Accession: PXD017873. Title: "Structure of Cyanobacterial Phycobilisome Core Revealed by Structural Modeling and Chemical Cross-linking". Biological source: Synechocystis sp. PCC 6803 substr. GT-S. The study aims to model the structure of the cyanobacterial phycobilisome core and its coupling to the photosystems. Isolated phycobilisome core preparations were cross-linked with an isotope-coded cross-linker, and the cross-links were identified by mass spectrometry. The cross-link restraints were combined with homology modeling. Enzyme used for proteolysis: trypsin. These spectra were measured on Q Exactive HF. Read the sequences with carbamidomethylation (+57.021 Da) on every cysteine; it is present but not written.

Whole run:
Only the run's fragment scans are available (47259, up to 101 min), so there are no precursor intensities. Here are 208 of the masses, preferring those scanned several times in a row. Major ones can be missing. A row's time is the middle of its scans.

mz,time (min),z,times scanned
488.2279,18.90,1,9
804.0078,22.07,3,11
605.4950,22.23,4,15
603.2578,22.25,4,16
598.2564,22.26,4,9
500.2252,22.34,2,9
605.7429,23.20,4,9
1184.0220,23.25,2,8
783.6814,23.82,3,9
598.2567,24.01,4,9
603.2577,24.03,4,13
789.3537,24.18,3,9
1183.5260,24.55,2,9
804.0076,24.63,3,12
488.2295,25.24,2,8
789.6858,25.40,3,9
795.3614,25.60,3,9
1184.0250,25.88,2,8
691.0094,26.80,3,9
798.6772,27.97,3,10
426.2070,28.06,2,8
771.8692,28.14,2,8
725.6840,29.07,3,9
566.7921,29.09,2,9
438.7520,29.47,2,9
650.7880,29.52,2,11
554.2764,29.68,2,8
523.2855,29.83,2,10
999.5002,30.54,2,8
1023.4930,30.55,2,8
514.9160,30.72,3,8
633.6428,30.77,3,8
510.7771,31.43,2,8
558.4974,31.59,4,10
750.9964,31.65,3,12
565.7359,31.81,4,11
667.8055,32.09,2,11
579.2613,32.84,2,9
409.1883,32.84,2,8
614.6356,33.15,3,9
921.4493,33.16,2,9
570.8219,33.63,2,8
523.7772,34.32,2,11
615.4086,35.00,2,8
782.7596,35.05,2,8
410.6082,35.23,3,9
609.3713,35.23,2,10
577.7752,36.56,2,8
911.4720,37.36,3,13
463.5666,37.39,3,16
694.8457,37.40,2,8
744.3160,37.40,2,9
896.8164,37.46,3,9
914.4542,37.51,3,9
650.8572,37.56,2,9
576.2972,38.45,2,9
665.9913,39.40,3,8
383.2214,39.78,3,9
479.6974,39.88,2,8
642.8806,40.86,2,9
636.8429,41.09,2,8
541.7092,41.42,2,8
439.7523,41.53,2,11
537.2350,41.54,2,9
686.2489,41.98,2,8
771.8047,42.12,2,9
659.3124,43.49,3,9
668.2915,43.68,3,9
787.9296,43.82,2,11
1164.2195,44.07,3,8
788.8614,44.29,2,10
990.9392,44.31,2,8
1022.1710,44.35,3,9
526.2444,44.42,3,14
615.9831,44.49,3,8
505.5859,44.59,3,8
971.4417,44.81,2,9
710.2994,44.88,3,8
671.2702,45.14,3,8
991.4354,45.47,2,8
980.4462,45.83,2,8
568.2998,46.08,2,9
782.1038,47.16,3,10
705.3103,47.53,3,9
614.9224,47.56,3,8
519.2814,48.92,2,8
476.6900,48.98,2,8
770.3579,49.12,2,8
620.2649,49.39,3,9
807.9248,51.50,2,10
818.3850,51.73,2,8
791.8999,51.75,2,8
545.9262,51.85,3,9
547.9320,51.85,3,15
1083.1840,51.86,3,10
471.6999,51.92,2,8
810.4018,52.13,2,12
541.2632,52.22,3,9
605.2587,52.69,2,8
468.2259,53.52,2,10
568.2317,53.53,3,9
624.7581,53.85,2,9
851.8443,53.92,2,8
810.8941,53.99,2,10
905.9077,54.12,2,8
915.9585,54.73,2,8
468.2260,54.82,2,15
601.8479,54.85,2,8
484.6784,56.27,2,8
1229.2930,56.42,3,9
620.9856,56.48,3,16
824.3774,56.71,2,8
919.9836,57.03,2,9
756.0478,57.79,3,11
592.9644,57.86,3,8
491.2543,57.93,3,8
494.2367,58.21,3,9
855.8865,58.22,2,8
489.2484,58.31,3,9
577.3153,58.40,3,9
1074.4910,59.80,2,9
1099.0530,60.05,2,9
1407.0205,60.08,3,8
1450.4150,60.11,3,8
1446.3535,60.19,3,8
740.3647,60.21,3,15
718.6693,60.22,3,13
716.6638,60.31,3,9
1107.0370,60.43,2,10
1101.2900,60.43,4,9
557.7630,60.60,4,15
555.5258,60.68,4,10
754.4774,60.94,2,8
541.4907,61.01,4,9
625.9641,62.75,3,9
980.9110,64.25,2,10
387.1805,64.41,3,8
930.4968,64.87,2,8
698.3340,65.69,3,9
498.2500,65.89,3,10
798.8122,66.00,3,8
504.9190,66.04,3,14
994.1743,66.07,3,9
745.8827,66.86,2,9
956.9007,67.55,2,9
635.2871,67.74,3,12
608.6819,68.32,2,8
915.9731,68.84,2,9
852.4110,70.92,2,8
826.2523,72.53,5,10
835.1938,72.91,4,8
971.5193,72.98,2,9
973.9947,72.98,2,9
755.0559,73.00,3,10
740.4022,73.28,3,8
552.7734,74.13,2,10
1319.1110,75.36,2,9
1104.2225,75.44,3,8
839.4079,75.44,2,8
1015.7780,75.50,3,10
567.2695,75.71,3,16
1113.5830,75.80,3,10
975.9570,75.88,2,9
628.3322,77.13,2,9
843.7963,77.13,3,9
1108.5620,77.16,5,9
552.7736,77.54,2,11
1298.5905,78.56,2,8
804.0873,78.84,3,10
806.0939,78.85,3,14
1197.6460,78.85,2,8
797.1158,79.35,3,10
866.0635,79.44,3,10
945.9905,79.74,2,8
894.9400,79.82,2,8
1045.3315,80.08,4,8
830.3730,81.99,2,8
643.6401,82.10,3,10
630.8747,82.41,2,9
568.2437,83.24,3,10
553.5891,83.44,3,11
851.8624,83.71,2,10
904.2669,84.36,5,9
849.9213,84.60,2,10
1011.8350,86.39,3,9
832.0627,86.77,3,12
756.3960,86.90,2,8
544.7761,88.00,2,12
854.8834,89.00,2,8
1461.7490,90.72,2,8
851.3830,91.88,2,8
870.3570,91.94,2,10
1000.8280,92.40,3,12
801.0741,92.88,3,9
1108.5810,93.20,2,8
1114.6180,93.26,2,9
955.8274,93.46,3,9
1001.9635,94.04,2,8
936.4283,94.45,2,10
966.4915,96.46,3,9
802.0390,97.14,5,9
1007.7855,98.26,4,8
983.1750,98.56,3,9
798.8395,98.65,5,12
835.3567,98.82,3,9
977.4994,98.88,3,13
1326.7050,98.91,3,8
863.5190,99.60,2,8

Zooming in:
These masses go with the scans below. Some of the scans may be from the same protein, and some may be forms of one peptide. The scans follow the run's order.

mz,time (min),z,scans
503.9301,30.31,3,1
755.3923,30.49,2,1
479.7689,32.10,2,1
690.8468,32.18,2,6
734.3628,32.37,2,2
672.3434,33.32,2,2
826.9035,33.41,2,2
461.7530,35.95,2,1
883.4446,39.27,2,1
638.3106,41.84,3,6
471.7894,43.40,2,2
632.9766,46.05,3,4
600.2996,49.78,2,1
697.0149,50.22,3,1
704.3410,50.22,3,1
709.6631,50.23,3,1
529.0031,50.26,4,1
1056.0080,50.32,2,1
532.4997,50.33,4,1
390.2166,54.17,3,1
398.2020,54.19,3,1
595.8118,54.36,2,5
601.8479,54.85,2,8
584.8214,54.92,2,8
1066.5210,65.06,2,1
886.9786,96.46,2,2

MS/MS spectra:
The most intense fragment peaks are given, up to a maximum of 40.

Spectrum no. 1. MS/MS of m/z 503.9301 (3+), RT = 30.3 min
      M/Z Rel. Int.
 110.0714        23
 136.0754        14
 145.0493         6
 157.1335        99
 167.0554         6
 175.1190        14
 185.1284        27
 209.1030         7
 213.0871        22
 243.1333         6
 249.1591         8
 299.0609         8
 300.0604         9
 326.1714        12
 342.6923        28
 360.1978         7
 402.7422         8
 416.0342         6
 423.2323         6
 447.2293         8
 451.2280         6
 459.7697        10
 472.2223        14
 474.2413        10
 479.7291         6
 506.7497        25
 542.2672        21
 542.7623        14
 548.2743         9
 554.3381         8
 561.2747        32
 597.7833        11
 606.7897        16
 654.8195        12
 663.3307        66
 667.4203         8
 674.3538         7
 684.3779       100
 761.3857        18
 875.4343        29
First choice: AIIEAHNSLSNANR
Certainty: 99%
Source protein: Flotillin family inner membrane protein sll1021 (sll1021, P72929)
Labelled peaks: immonium H at 110.0714, a2 at 157.1335, y1 at 175.1190, b2 at 185.1284, int. AH at 209.1030, int. IE at 243.1333, y3 at 360.1978, int. IEAH at 451.2280, y4 at 474.2413, y9^2 at 506.7497, y10^2 at 542.2672, y5 at 561.2747, y11-18^2 at 597.7833, y11^2 at 606.7897, y12-17^2 at 654.8195, y12^2 at 663.3307, y6 at 674.3538, y7 at 761.3857, y8 at 875.4343

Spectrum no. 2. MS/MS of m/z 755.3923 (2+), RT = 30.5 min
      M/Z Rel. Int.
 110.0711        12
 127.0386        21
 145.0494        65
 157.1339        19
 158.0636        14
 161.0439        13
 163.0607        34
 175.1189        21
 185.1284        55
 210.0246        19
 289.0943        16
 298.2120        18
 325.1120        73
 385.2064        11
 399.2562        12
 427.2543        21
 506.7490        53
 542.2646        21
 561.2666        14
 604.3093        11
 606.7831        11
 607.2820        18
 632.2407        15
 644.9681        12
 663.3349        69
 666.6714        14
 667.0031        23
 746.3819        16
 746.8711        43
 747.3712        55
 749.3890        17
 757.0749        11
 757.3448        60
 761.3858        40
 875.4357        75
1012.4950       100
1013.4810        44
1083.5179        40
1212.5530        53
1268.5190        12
The same neutral mass as scan 1, in a different charge state and at about the same time. The peaks in common include that scan's y1, y5, y7, y8, y9^2, y10^2, y11^2 and y12^2.
First choice: AIIEAHNSLSNANR
Certainty: 99%
Source protein: Flotillin family inner membrane protein sll1021 (sll1021, P72929)
Labelled peaks: immonium H at 110.0711, a2 at 157.1339, y1 at 175.1189, b2 at 185.1284, b3 at 298.2120, a4 at 399.2562, b4 at 427.2543, y9^2 at 506.7490, y10^2 at 542.2646, y5 at 561.2666, y11^2 at 606.7831, y12^2 at 663.3349, prec-18^2 at 746.3819, prec-17^2 at 746.8711, prec-17^2 13C at 747.3712, b7 at 749.3890, y7 at 761.3858, y8 at 875.4357, y9 at 1012.4950, y10 at 1083.5179, y11 at 1212.5530

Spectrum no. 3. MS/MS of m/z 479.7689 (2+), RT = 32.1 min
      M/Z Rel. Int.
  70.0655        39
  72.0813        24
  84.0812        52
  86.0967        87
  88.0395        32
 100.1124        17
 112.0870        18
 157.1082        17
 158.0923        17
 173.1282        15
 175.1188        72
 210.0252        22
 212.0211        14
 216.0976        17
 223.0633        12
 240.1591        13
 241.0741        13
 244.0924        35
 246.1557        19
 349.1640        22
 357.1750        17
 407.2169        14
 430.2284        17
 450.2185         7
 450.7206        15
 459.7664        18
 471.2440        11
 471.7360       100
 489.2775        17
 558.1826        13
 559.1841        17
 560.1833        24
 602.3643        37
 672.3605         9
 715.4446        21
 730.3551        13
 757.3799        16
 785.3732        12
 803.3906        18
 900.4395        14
First choice: NEILTAAAR
Certainty: 99%
Source protein: Flotillin family inner membrane protein sll1021 (sll1021, P72929)
Labelled peaks: immonium L/I at 86.0967, immonium R-17 at 112.0870, y1-18 at 157.1082, y1-17 at 158.0923, y1 at 175.1188, a2 at 216.0976, b2 at 244.0924, y2 at 246.1557, b3 at 357.1750, y5 at 489.2775, y6 at 602.3643, y7 at 715.4446

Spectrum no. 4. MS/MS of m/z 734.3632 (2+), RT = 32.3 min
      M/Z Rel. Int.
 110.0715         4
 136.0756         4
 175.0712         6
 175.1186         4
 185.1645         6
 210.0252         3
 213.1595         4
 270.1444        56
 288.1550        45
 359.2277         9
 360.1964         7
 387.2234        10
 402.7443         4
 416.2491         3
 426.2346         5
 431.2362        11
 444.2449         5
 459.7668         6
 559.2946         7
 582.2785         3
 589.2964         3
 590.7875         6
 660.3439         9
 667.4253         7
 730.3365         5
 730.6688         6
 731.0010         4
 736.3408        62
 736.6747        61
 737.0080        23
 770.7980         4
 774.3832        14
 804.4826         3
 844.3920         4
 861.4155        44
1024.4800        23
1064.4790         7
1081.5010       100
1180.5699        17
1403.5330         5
First choice: SSLVGYSNTQAANR
Certainty: 99%
Source protein: Phycobilisome 8.9 kDa linker polypeptide, phycocyanin-associated, rod (cpcD, P73202)
Labelled peaks: immonium Y at 136.0756, b2 at 175.0712, y1 at 175.1186, int. LV-28 at 185.1645, int. LV at 213.1595, b3-18 at 270.1444, b3 at 288.1550, a4 at 359.2277, y3 at 360.1964, b4 at 387.2234, a5 at 416.2491, b5-18 at 426.2346, y4 at 431.2362, b5 at 444.2449, y5 at 559.2946, y11-17^2 at 582.2785, b6-18 at 589.2964, y11^2 at 590.7875, y6 at 660.3439, y7 at 774.3832, y8-17 at 844.3920, y8 at 861.4155, y9 at 1024.4800, y10-17 at 1064.4790, y10 at 1081.5010, y11 at 1180.5699

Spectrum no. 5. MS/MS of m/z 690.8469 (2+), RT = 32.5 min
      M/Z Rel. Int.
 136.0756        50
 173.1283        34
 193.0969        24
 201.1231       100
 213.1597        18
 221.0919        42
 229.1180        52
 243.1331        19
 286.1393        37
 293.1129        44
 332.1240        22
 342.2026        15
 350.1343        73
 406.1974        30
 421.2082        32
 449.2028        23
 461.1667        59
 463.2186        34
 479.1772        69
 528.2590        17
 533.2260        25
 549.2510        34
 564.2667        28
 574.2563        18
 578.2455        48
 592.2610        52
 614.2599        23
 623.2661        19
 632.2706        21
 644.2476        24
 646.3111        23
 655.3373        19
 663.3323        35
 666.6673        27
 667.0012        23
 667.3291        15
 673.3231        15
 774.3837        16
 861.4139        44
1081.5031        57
Compared with scan 4, this peptide measures about 87.03 Da lighter. Recurring here: that scan's y7, y8 and y10. Moved by the same mass: scan 4's b3 to 201.1231 (b2 here).
First choice: SLVGYSNTQAANR
Certainty: 85%
Source protein: Phycobilisome 8.9 kDa linker polypeptide, phycocyanin-associated, rod (cpcD, P73202)
Labelled peaks: immonium Y at 136.0756, a2 at 173.1283, b2 at 201.1231, y7 at 774.3837, y8 at 861.4139, y10 at 1081.5031

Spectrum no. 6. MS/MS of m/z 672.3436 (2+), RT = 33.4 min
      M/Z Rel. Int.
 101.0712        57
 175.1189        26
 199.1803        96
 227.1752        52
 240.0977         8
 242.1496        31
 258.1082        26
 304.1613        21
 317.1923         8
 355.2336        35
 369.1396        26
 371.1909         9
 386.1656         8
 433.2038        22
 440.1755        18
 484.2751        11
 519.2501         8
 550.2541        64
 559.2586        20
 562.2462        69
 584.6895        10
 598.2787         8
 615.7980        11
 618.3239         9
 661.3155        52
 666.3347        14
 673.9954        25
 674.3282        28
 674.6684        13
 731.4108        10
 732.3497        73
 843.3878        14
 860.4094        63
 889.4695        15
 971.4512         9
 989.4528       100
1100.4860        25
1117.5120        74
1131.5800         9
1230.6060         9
First choice: ILQEQAVEEER
Certainty: 99%
Source protein: Flotillin family inner membrane protein sll1021 (sll1021, P72929)
Labelled peaks: immonium Q at 101.0712, y1 at 175.1189, a2 at 199.1803, b2 at 227.1752, int. QE-18 at 240.0977, int. LQ at 242.1496, int. QE at 258.1082, y2 at 304.1613, b3 at 355.2336, int. LQE at 371.1909, int. QEQ at 386.1656, y3 at 433.2038, b4 at 484.2751, y9-18^2 at 550.2541, y9^2 at 559.2586, y4 at 562.2462, y10^2 at 615.7980, y5 at 661.3155, y6 at 732.3497, y7-17 at 843.3878, y7 at 860.4094, y8-18 at 971.4512, y8 at 989.4528, y9-17 at 1100.4860, y9 at 1117.5120, y10 at 1230.6060

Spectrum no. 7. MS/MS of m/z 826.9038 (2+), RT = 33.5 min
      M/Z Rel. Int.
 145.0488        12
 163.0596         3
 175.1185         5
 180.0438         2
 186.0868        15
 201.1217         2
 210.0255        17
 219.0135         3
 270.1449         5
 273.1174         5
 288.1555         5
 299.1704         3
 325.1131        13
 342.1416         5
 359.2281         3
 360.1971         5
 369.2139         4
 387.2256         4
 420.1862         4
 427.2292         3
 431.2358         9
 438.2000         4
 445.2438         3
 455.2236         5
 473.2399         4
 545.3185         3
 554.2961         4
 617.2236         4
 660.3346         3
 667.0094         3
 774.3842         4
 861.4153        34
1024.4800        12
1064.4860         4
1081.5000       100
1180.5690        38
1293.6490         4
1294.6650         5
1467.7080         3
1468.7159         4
Against scan 4, this peptide measures about 185.08 Da heavier. Recurring here: that scan's y3, y4, y6, y7, y8, y9, y10 and y11. Shifted by that mass: that scan's b3 to 473.2399 (b5 here).
First choice: GQSSLVGYSNTQAANR
Certainty: 99%
Source protein: Phycobilisome 8.9 kDa linker polypeptide, phycocyanin-associated, rod (cpcD, P73202)
Labelled peaks: y1 at 175.1185, b2 at 186.0868, int. SL at 201.1217, int. SSL-18 at 270.1449, b3 at 273.1174, int. SSL at 288.1555, b4-18 at 342.1416, y3 at 360.1971, int. SSLV at 387.2256, y4 at 431.2358, b5-18 at 455.2236, b5 at 473.2399, b6-18 at 554.2961, y6 at 660.3346, y7 at 774.3842, y8 at 861.4153, y9 at 1024.4800, y10 at 1081.5000, y11 at 1180.5690, y12 at 1293.6490, y14 at 1467.7080, y14 13C at 1468.7159

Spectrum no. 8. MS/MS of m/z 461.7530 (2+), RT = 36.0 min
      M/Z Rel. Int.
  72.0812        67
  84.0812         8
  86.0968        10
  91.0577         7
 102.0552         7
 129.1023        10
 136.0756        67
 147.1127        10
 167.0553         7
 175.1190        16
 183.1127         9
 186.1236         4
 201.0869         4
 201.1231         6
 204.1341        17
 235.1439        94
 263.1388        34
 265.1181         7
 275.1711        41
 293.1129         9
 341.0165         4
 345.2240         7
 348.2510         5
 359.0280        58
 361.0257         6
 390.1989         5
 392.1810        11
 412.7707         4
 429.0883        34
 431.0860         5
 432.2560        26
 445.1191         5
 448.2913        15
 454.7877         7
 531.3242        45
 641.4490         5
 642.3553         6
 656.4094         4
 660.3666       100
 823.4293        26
First choice: VYEVSGLR
Certainty: 99%
Source protein: Phycobilisome 8.9 kDa linker polypeptide, phycocyanin-associated, rod (cpcD, P73202)
Labelled peaks: immonium V at 72.0812, immonium L/I at 86.0968, immonium E at 102.0552, immonium Y at 136.0756, y1 at 175.1190, a2 at 235.1439, b2 at 263.1388, int. YE-28 at 265.1181, int. YE at 293.1129, y3 at 345.2240, b3 at 392.1810, y4 at 432.2560, y5 at 531.3242, y6-18 at 642.3553, y6 at 660.3666, y7 at 823.4293

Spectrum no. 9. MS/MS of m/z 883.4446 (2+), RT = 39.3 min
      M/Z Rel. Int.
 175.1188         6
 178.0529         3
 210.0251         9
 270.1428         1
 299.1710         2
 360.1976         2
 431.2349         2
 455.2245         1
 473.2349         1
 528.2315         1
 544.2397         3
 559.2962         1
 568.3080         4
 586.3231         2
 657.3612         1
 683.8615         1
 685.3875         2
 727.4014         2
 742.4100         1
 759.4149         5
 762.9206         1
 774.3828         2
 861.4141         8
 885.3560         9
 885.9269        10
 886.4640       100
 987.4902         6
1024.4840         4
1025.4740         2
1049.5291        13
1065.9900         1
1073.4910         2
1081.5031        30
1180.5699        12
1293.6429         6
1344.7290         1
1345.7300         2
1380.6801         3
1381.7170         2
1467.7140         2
Compared with scan 7, this peptide measures about 113.08 Da heavier. Shared peaks include that scan's y4, y7, y8, y9, y10, y11, y12 and y14. Moved by the same mass: that scan's b2 to 299.1710 (b3 here), b5 to 586.3231 (b6 here).
First choice: LGQSSLVGYSNTQAANR
Certainty: 99%
Source protein: Phycobilisome 8.9 kDa linker polypeptide, phycocyanin-associated, rod (cpcD, P73202)
Labelled peaks: y1 at 175.1188, b3 at 299.1710, y3 at 360.1976, y4 at 431.2349, b5-18 at 455.2245, b5 at 473.2349, y5 at 559.2962, b6-18 at 568.3080, b6 at 586.3231, b7 at 685.3875, b8 at 742.4100, y7 at 774.3828, y8 at 861.4141, y9 at 1024.4840, y10 at 1081.5031, y11 at 1180.5699, y12 at 1293.6429, y13 at 1380.6801, y14 at 1467.7140

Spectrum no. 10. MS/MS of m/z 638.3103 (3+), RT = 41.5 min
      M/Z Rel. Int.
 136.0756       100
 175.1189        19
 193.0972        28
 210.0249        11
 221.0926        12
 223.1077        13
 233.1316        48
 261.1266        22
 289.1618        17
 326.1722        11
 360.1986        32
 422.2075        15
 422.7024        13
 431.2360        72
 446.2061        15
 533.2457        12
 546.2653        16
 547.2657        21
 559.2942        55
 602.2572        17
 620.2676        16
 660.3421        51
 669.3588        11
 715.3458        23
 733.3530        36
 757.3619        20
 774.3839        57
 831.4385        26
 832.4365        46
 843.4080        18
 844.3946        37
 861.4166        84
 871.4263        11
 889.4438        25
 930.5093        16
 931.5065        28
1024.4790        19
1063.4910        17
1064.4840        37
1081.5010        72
Against scan 9, this peptide measures about 147.03 Da heavier. The peaks in common include scan 9's y1, y3, y4, y5, y7, y8, y9 and y10. Moved by the same mass: that scan's b3 to 446.2061 (b4 here), b5 to 620.2676 (b6 here), b6 to 733.3530 (b7 here), b8 to 889.4438 (b9 here).
First choice: M[Oxidation]LGQSSLVGYSNTQAANR
Certainty: 99%
Source protein: Phycobilisome 8.9 kDa linker polypeptide, phycocyanin-associated, rod (cpcD, P73202)
Labelled peaks: immonium Y at 136.0756, y1 at 175.1189, int. GY-28 at 193.0972, int. GY at 221.0926, a2 at 233.1316, b2 at 261.1266, y2 at 289.1618, y3 at 360.1986, y8-18^2 at 422.2075, y8-17^2 at 422.7024, y4 at 431.2360, b4 at 446.2061, y5 at 559.2942, b6-18 at 602.2572, b6 at 620.2676, y6 at 660.3421, b7-64 at 669.3588, b7-18 at 715.3458, b7 at 733.3530, y7-17 at 757.3619, y7 at 774.3839, y8-18 at 843.4080, y8-17 at 844.3946, y8 at 861.4166, b9-18 at 871.4263, b9 at 889.4438, y9 at 1024.4790, y10-18 at 1063.4910, y10-17 at 1064.4840, y10 at 1081.5010

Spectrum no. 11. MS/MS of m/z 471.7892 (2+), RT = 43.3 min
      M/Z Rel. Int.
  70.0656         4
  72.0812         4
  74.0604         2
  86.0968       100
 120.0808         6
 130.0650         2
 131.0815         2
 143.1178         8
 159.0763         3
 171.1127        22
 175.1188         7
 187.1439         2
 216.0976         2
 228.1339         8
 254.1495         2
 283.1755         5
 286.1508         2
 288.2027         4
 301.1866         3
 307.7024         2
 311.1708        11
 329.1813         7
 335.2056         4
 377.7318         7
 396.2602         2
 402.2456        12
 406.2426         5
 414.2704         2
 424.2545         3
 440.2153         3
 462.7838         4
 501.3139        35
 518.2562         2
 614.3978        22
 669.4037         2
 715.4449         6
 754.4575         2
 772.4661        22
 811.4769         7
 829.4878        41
First choice: LGGTIVNIR
Certainty: 99%
Source protein: Phycobilisome 8.9 kDa linker polypeptide, phycocyanin-associated, rod (cpcD, P73202)
Labelled peaks: immonium V at 72.0812, immonium T at 74.0604, immonium L/I at 86.0968, int. GT-28 at 131.0815, a2 at 143.1178, int. GT at 159.0763, b2 at 171.1127, y1 at 175.1188, int. GGT at 216.0976, b3 at 228.1339, y2 at 288.2027, a4 at 301.1866, y5^2 at 307.7024, b4-18 at 311.1708, b4 at 329.1813, y7-18^2 at 377.7318, y3 at 402.2456, y8-18^2 at 406.2426, b5-18 at 424.2545, prec-18^2 at 462.7838, y4 at 501.3139, y5 at 614.3978, y6 at 715.4449, y7-18 at 754.4575, y7 at 772.4661, y8-18 at 811.4769, y8 at 829.4878

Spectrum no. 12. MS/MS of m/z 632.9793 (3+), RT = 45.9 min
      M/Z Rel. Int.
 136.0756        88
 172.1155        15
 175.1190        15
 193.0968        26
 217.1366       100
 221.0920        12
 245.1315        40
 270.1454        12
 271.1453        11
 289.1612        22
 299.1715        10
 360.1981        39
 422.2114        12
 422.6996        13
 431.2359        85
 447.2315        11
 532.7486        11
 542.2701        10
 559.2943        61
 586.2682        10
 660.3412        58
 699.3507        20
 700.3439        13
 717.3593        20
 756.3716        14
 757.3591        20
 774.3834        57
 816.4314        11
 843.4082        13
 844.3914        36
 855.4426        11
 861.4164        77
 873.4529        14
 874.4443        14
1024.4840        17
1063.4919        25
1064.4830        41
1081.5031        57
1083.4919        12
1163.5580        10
Compared with scan 10, this peptide measures about 15.99 Da lighter. Shared peaks include that scan's y3, y4, y5, y6, y7, y8, y9 and y10. Shifted by that mass: scan 10's b2 to 245.1315, b7 to 717.3593, b9 to 873.4529.
First choice: MLGQSSLVGYSNTQAANR
Certainty: 99%
Source protein: Phycobilisome 8.9 kDa linker polypeptide, phycocyanin-associated, rod (cpcD, P73202)
Labelled peaks: immonium Y at 136.0756, y1 at 175.1190, int. GY-28 at 193.0968, a2 at 217.1366, int. GY at 221.0920, b2 at 245.1315, y2 at 289.1612, int. LGQ at 299.1715, y3 at 360.1981, y8-18^2 at 422.2114, y8-17^2 at 422.6996, y4 at 431.2359, y5-17 at 542.2701, y5 at 559.2943, b6-18 at 586.2682, y6 at 660.3412, b7-18 at 699.3507, b7 at 717.3593, y7-18 at 756.3716, y7-17 at 757.3591, y7 at 774.3834, b8 at 816.4314, y8-18 at 843.4082, y8-17 at 844.3914, b9-18 at 855.4426, y8 at 861.4164, b9 at 873.4529, y17-18^2 at 874.4443, y9 at 1024.4840, y10-18 at 1063.4919, y10-17 at 1064.4830, y10 at 1081.5031

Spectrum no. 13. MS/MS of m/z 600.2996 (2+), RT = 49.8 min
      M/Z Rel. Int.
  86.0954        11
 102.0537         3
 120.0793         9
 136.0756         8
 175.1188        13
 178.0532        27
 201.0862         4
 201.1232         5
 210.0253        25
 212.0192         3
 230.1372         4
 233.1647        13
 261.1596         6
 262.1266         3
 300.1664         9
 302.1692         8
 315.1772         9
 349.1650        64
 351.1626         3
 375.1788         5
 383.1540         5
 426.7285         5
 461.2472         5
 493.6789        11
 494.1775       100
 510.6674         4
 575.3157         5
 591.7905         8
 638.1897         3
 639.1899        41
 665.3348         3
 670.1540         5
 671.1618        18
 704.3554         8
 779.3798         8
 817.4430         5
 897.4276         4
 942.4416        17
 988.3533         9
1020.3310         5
First choice: [Gln->pyro-Glu]-QAAELEAESIR
Certainty: 90%
Source protein: Flotillin family inner membrane protein sll1021 (sll1021, P72929)
Labelled peaks: immonium L/I at 86.0954, immonium E at 102.0537, y1 at 175.1188, b4 at 383.1540, y5 at 575.3157, prec-17^2 at 591.7905, y6 at 704.3554, y7 at 817.4430

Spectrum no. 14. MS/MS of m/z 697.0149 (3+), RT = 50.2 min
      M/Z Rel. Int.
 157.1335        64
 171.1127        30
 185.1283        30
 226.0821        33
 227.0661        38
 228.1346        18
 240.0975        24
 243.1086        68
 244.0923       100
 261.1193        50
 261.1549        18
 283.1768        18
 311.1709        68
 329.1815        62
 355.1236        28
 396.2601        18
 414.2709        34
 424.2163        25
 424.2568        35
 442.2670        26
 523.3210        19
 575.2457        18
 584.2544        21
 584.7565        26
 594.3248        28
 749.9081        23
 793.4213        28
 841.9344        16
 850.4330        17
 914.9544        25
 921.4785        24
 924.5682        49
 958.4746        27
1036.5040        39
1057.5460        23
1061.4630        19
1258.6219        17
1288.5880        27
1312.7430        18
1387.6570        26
Compared with scan 11, the neutral mass is about 1146.46 Da heavier. The peaks in common include that scan's b2, b3 and b4.
First choice: LGGTIVNIRPYQADSNEQN
Certainty: 99%
Source protein: Phycobilisome 8.9 kDa linker polypeptide, phycocyanin-associated, rod (cpcD, P73202)
Labelled peaks: b2 at 171.1127, b3 at 228.1346, y2-18 at 243.1086, y2-17 at 244.0923, y2 at 261.1193, b4-18 at 311.1709, b4 at 329.1815, a5 at 414.2709, b5-18 at 424.2568, b5 at 442.2670, b6-18 at 523.3210, int. PYQAD at 575.2457, b14^2 at 749.9081, b15^2 at 793.4213, b16-17^2 at 841.9344, b16^2 at 850.4330, b17^2 at 914.9544, b9 at 924.5682, b12 at 1312.7430

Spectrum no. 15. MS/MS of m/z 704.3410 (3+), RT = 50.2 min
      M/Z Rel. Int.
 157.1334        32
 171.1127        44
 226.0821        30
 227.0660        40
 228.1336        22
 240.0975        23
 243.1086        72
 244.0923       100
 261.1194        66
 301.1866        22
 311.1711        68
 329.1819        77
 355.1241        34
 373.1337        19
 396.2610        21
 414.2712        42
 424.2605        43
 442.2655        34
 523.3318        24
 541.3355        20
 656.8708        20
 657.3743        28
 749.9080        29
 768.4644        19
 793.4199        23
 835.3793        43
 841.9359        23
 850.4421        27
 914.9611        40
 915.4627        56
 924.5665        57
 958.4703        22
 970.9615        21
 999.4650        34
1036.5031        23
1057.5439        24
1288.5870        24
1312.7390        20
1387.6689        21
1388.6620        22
Relative to scan 14, the neutral mass is about 21.98 Da heavier. Recurring here: scan 14's b4, b5, b9, b12, b14^2, b15^2, b16^2 and y2.
First choice: LGGTIVNIRPYQADSNEQN + a sodium ion in place of a proton (+21.982 Da) (site open)
Certainty: 90%
Source protein: Phycobilisome 8.9 kDa linker polypeptide, phycocyanin-associated, rod (cpcD, P73202)
Labelled peaks: b2 at 171.1127, b3 at 228.1336, y2-18 at 243.1086, y2-17 at 244.0923, y2 at 261.1194, a4 at 301.1866, b4-18 at 311.1711, b4 at 329.1819, a5 at 414.2712, b5-18 at 424.2605, b5 at 442.2655, b6 at 541.3355, b12^2 at 656.8708, b12^2 13C at 657.3743, b14^2 at 749.9080, b8 at 768.4644, b15^2 at 793.4199, y14^2 at 835.3793, b16-17^2 at 841.9359, b16^2 at 850.4421, b9 at 924.5665, y17^2 at 970.9615, y18^2 at 999.4650, b12 at 1312.7390

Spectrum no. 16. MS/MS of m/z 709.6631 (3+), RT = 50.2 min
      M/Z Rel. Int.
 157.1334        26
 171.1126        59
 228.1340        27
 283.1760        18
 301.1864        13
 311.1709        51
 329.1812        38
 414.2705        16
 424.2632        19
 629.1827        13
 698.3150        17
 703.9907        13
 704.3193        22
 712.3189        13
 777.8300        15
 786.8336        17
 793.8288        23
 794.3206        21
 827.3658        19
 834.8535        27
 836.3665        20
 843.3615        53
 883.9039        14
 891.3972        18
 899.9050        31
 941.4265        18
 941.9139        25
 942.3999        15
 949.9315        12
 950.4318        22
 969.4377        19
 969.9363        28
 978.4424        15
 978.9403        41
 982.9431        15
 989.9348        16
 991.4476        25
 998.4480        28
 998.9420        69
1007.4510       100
First choice: LGGTIVNIRPYQADSNEQN + a calcium ion in place of two protons (+37.947 Da) (site open)
Certainty: 40%
Source protein: Phycobilisome 8.9 kDa linker polypeptide, phycocyanin-associated, rod (cpcD, P73202), if the peptide is right
Labelled peaks: b2 at 171.1126, b3 at 228.1340, a4 at 301.1864, b4-18 at 311.1709, b4 at 329.1812, y5 at 629.1827, prec-17^3 at 703.9907, prec-17^3 13C at 704.3193, y13^2 at 793.8288, y14-17^2 at 834.8535, y14^2 at 843.3615, y15-17^2 at 891.3972, y15^2 at 899.9050, y16-18^2 at 941.4265, y16-17^2 at 941.9139, y16^2 at 950.4318, y17-18^2 at 969.9363, y17^2 at 978.9403, y18-18^2 at 998.4480, y18-17^2 at 998.9420, y18^2 at 1007.4510

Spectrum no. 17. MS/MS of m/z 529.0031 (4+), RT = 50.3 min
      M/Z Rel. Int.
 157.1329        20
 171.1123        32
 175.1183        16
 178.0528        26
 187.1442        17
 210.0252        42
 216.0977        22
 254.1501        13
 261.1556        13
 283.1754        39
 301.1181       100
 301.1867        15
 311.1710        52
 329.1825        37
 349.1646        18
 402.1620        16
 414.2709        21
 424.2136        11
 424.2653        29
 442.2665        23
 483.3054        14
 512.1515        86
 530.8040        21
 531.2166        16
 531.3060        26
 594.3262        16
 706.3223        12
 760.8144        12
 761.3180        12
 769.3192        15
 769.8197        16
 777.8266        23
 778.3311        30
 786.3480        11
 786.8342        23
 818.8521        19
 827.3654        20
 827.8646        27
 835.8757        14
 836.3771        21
First choice: LGGTIVNIRPYQADSNEQN, carrying an aluminium ion in place of three protons (+23.958 Da) at an undetermined site
Certainty: 40%
Source protein: Phycobilisome 8.9 kDa linker polypeptide, phycocyanin-associated, rod (cpcD, P73202), if the peptide is right
Labelled peaks: b2 at 171.1123, int. GGT at 216.0977, a4 at 301.1867, b4-18 at 311.1710, b4 at 329.1825, int. QADS at 402.1620, a5 at 414.2709, b5 at 442.2665, int. VNIR at 483.3054, y13-18^2 at 777.8266, y13-18^2 13C at 778.3311, y13^2 at 786.8342, y14-18^2 at 827.3654, y14-17^2 at 827.8646, y14^2 at 836.3771

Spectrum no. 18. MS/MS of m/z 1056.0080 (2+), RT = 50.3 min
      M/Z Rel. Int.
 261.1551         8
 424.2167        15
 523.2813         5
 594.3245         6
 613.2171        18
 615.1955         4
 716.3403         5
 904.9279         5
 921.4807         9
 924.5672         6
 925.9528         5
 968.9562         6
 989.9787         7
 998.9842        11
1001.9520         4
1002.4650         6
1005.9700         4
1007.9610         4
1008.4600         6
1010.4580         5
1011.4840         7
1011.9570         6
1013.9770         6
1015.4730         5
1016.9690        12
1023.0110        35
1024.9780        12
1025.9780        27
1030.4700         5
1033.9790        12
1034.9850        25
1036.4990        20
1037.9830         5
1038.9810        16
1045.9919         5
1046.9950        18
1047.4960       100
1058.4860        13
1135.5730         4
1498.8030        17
First choice: LGGTIVNIRPYQADSNEQN + a sodium ion in place of a proton (+21.982 Da) (site open)
Certainty: 40%
Source protein: Phycobilisome 8.9 kDa linker polypeptide, phycocyanin-associated, rod (cpcD, P73202), if the peptide is right
Labelled peaks: y5 at 613.2171, b9 at 924.5672, b17^2 at 925.9528, b18^2 at 989.9787, prec-18^2 at 1046.9950, prec-17^2 at 1047.4960, b14 at 1498.8030

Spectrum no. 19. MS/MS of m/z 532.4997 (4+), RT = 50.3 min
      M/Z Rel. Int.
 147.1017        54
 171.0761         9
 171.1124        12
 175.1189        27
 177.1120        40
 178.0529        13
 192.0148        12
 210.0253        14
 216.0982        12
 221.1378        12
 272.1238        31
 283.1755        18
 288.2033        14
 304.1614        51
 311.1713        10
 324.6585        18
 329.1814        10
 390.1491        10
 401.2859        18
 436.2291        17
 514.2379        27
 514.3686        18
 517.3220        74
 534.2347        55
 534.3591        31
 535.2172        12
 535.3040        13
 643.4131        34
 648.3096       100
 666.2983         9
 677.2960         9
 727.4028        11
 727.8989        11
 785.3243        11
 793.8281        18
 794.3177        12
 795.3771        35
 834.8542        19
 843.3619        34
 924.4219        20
First choice: LGGTIVNIRPYQADSNEQN, carrying a calcium ion in place of two protons (+37.947 Da) at an undetermined site
Certainty: 40%
Source protein: Phycobilisome 8.9 kDa linker polypeptide, phycocyanin-associated, rod (cpcD, P73202), if the peptide is right
Labelled peaks: b2 at 171.1124, b4-18 at 311.1713, b4 at 329.1814, y13-17^2 at 785.3243, y13^2 at 793.8281, y14-17^2 at 834.8542, y14^2 at 843.3619

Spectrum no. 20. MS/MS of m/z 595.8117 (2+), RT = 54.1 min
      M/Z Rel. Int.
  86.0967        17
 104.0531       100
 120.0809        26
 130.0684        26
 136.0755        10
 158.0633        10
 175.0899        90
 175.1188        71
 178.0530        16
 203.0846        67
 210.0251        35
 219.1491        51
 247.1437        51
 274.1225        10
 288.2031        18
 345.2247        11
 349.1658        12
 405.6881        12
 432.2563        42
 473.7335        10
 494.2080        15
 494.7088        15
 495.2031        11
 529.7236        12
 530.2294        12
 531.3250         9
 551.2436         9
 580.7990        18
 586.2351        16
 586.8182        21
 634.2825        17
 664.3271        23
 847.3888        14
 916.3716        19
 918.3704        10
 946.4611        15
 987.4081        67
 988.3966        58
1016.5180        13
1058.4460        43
Compared with scan 8, the neutral mass is about 268.12 Da heavier. The peaks in common include that scan's y1, y3, y4 and y5.
First choice: VFVYEVSGLR and a sodium ion in place of a proton (+21.982 Da), position not fixed by the fragments
Certainty: 90%
Source protein: Phycobilisome 8.9 kDa linker polypeptide, phycocyanin-associated, rod (cpcD, P73202)
Labelled peaks: immonium L/I at 86.0967, immonium F at 120.0809, immonium Y at 136.0755, y1 at 175.1188, a2 at 219.1491, b2 at 247.1437, y2 at 288.2031, y3 at 345.2247, y4 at 432.2563, y5 at 531.3250

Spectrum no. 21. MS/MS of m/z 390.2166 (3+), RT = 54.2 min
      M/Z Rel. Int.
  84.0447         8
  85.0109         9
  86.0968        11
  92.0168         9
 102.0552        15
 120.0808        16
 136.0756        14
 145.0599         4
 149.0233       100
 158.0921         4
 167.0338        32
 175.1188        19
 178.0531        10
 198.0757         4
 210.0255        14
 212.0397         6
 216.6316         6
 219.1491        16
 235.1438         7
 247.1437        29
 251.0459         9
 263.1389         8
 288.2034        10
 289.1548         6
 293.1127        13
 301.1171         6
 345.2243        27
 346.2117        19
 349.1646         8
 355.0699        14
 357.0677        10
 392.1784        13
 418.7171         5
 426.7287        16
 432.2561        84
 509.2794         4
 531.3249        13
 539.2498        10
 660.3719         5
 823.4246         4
Compared with scan 20, this peptide measures about 21.98 Da lighter. The peaks in common include scan 20's b2, y1, y2, y3, y4 and y5.
First choice: VFVYEVSGLR
Certainty: 99%
Source protein: Phycobilisome 8.9 kDa linker polypeptide, phycocyanin-associated, rod (cpcD, P73202)
Labelled peaks: immonium E-18 at 84.0447, immonium L/I at 86.0968, immonium E at 102.0552, immonium F at 120.0808, immonium Y at 136.0756, int. SG at 145.0599, y1-17 at 158.0921, y1 at 175.1188, y4^2 at 216.6316, a2 at 219.1491, int. VY-28 at 235.1438, b2 at 247.1437, int. VY at 263.1389, y2 at 288.2034, int. YE at 293.1127, y3 at 345.2243, b3 at 346.2117, int. VYE at 392.1784, y4 at 432.2561, b4 at 509.2794, y5 at 531.3249, int. FVYE at 539.2498, y6 at 660.3719, y7 at 823.4246

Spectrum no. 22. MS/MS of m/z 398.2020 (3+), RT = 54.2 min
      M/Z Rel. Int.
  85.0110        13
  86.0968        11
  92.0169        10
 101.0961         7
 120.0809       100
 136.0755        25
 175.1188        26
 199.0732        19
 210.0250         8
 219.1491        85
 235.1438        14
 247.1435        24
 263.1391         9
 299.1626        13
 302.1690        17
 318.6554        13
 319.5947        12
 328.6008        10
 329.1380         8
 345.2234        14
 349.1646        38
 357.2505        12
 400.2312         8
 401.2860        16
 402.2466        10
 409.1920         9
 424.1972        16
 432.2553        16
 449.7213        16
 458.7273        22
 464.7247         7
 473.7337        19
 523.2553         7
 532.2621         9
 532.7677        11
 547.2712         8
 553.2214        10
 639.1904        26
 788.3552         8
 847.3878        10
Relative to scan 21, the neutral mass is about 23.96 Da heavier. Recurring here: scan 21's b2, y1, y3 and y4. Shifted by that mass: scan 21's y7 to 847.3878.
First choice: VFVYEVSGLR and an aluminium ion in place of three protons (+23.958 Da), position not fixed by the fragments
Certainty: 90%
Source protein: Phycobilisome 8.9 kDa linker polypeptide, phycocyanin-associated, rod (cpcD, P73202)
Labelled peaks: immonium L/I at 86.0968, immonium F at 120.0809, immonium Y at 136.0755, y1 at 175.1188, a2 at 219.1491, int. VY-28 at 235.1438, b2 at 247.1435, int. VY at 263.1391, y3 at 345.2234, y7^2 at 424.1972, y4 at 432.2553, y8-18^2 at 464.7247, y8^2 at 473.7337, y9^2 at 547.2712, y7 at 847.3878

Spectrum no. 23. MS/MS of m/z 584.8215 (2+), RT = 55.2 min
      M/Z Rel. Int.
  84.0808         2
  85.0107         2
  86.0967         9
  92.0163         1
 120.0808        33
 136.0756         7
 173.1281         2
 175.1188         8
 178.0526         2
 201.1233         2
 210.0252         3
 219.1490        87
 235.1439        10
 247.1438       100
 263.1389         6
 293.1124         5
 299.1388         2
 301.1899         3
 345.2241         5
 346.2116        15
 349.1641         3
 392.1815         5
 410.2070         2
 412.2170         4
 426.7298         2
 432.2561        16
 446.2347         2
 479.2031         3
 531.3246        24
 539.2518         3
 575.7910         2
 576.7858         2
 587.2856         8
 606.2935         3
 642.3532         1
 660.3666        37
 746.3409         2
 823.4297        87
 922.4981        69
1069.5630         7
Same neutral mass as scan 21, in a different charge state. The peaks in common include that scan's b2, b3, y1, y3, y4, y5, y6 and y7.
First choice: VFVYEVSGLR
Certainty: 99%
Source protein: Phycobilisome 8.9 kDa linker polypeptide, phycocyanin-associated, rod (cpcD, P73202)
Labelled peaks: immonium L/I at 86.0967, immonium F at 120.0808, immonium Y at 136.0756, y1 at 175.1188, a2 at 219.1490, int. VY-28 at 235.1439, b2 at 247.1438, int. VY at 263.1389, int. YE at 293.1124, y3 at 345.2241, b3 at 346.2116, int. VYE at 392.1815, int. FVY at 410.2070, y7^2 at 412.2170, y4 at 432.2561, y5 at 531.3246, int. FVYE at 539.2518, y6-18 at 642.3532, y6 at 660.3666, y7 at 823.4297, y8 at 922.4981, y9 at 1069.5630

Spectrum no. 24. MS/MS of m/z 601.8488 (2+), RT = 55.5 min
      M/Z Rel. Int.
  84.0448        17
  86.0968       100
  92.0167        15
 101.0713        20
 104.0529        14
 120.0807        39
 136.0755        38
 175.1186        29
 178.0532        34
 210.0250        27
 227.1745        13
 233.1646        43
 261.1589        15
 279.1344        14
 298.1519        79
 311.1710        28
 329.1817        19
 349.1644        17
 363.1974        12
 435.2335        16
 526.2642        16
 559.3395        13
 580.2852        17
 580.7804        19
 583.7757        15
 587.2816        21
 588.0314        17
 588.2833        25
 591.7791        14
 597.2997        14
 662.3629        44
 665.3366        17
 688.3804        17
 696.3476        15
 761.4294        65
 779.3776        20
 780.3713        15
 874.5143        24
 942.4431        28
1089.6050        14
Against scan 11, this peptide measures about 260.12 Da heavier. Shared peaks include scan 11's b4. Shifted by that mass: scan 11's y1 to 435.2335 (y3 here), y3 to 662.3629 (y5 here), y4 to 761.4294 (y6 here), y5 to 874.5143 (y7 here), y8 to 1089.6050 (y10 here).
First choice: LGGTIVNIRPY
Certainty: 99%
Source protein: Phycobilisome 8.9 kDa linker polypeptide, phycocyanin-associated, rod (cpcD, P73202)
Labelled peaks: immonium L/I at 86.0968, immonium Y at 136.0755, y2 at 279.1344, b4-18 at 311.1710, b4 at 329.1817, y3 at 435.2335, y5 at 662.3629, y6 at 761.4294, y7 at 874.5143, y10 at 1089.6050

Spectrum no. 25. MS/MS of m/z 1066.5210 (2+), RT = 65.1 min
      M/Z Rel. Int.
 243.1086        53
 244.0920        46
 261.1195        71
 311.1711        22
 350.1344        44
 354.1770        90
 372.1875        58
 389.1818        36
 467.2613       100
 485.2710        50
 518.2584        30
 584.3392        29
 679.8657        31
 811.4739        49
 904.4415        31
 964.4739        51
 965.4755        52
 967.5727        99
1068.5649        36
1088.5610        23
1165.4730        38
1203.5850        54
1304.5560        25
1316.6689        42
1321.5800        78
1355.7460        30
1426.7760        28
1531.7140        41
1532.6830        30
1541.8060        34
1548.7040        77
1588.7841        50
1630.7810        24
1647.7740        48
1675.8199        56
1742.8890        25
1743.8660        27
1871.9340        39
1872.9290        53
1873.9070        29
Compared with scan 14, the neutral mass is about 43.00 Da heavier. Shared peaks include that scan's y2. Shifted by that mass: that scan's b4 to 372.1875, b5 to 485.2710, b9 to 967.5727, b12 to 1355.7460.
First choice: [Carbamyl]-LGGTIVNIRPYQADSNEQN
Certainty: 85%
Source protein: Phycobilisome 8.9 kDa linker polypeptide, phycocyanin-associated, rod (cpcD, P73202)
Labelled peaks: y2-18 at 243.1086, y2-17 at 244.0920, y2 at 261.1195, b4-18 at 354.1770, b4 at 372.1875, int. PYQ at 389.1818, b5-18 at 467.2613, b5 at 485.2710, b6 at 584.3392, b8 at 811.4739, b9 at 967.5727, y10 at 1165.4730, y11-17 at 1304.5560, y11 at 1321.5800, b12 at 1355.7460, b13 at 1426.7760, b14 at 1541.8060, y13 at 1548.7040, y14 at 1647.7740, b16 at 1742.8890, b17 at 1871.9340, b17 13C at 1872.9290

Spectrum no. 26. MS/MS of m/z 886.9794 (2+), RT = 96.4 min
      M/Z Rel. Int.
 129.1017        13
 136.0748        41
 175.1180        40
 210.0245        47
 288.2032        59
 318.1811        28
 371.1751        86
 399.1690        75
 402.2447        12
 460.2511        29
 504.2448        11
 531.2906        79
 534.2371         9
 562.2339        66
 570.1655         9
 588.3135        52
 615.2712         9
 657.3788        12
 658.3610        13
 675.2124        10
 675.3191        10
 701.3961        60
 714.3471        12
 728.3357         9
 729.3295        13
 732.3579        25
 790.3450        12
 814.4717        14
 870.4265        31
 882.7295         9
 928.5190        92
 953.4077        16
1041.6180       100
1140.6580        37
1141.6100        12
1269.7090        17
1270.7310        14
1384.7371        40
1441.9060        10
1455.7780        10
First choice: LGFADEVLNLIQGDLR
Certainty: 99%
Source protein: Flotillin family inner membrane protein sll1021 (sll1021, P72929)
Labelled peaks: y1 at 175.1180, y2 at 288.2032, b3 at 318.1811, y4 at 460.2511, b5 at 504.2448, y5 at 588.3135, b6-18 at 615.2712, y6 at 701.3961, b7-18 at 714.3471, b7 at 732.3579, y7 at 814.4717, y8 at 928.5190, y9 at 1041.6180, y10 at 1140.6580, y11 at 1269.7090, y12 at 1384.7371, y13 at 1455.7780

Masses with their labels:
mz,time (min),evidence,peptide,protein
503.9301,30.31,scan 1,AIIEAHNSLSNANR,sll1021
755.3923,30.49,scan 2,AIIEAHNSLSNANR,sll1021
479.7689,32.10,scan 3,NEILTAAAR,sll1021
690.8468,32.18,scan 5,SLVGYSNTQAANR,cpcD
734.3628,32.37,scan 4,SSLVGYSNTQAANR,cpcD
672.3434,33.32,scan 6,ILQEQAVEEER,sll1021
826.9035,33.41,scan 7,GQSSLVGYSNTQAANR,cpcD
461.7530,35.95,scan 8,VYEVSGLR,cpcD
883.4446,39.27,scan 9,LGQSSLVGYSNTQAANR,cpcD
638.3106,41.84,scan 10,M[Oxidation]LGQSSLVGYSNTQAANR,cpcD
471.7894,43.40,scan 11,LGGTIVNIR,cpcD
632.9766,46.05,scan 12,MLGQSSLVGYSNTQAANR,cpcD
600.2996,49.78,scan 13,[Gln->pyro-Glu]-QAAELEAESIR,sll1021
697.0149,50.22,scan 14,LGGTIVNIRPYQADSNEQN,cpcD
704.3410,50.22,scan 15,"LGGTIVNIRPYQADSNEQN plus a sodium ion in place of a proton (+21.982 Da), site not determined",cpcD
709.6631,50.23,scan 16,LGGTIVNIRPYQADSNEQN with a calcium ion in place of two protons (+37.947 Da) (unlocalised) (only a guess),"cpcD, if the peptide is right"
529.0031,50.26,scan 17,LGGTIVNIRPYQADSNEQN + an aluminium ion in place of three protons (+23.958 Da) (site open) (only a guess),"cpcD, if the peptide is right"
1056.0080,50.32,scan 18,LGGTIVNIRPYQADSNEQN with a sodium ion in place of a proton (+21.982 Da); the site is not settled (only a guess),"cpcD, if the peptide is right"
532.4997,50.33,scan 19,"LGGTIVNIRPYQADSNEQN and a calcium ion in place of two protons (+37.947 Da), position not fixed by the fragments (only a guess)","cpcD, if the peptide is right"
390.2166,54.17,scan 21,VFVYEVSGLR,cpcD
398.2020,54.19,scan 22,VFVYEVSGLR + an aluminium ion in place of three protons (+23.958 Da) (site open),cpcD
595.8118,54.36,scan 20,"VFVYEVSGLR plus a sodium ion in place of a proton (+21.982 Da), site not determined",cpcD
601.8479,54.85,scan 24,LGGTIVNIRPY,cpcD
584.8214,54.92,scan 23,VFVYEVSGLR,cpcD
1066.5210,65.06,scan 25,[Carbamyl]-LGGTIVNIRPYQADSNEQN,cpcD
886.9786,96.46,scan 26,LGFADEVLNLIQGDLR,sll1021

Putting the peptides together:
- Scans 1, 2, 3, 6, 13 and 26: 5 peptides of Flotillin family inner membrane protein sll1021 (sll1021, P72929). These scans cover residues 165-173, 214-229, 352-362, 510-520 and 539-552 of its 673 residues.
- Scans 4, 5, 7, 8, 9, 10, 11, 12, 14, 15, 20, 21, 22, 23, 24 and 25: 10 peptides of Phycobilisome 8.9 kDa linker polypeptide, phycocyanin-associated, rod (cpcD, P73202). These scans cover residues 1-28 and 65-83 of its 83 residues. Scans 16, 17, 18 and 19 may belong here too.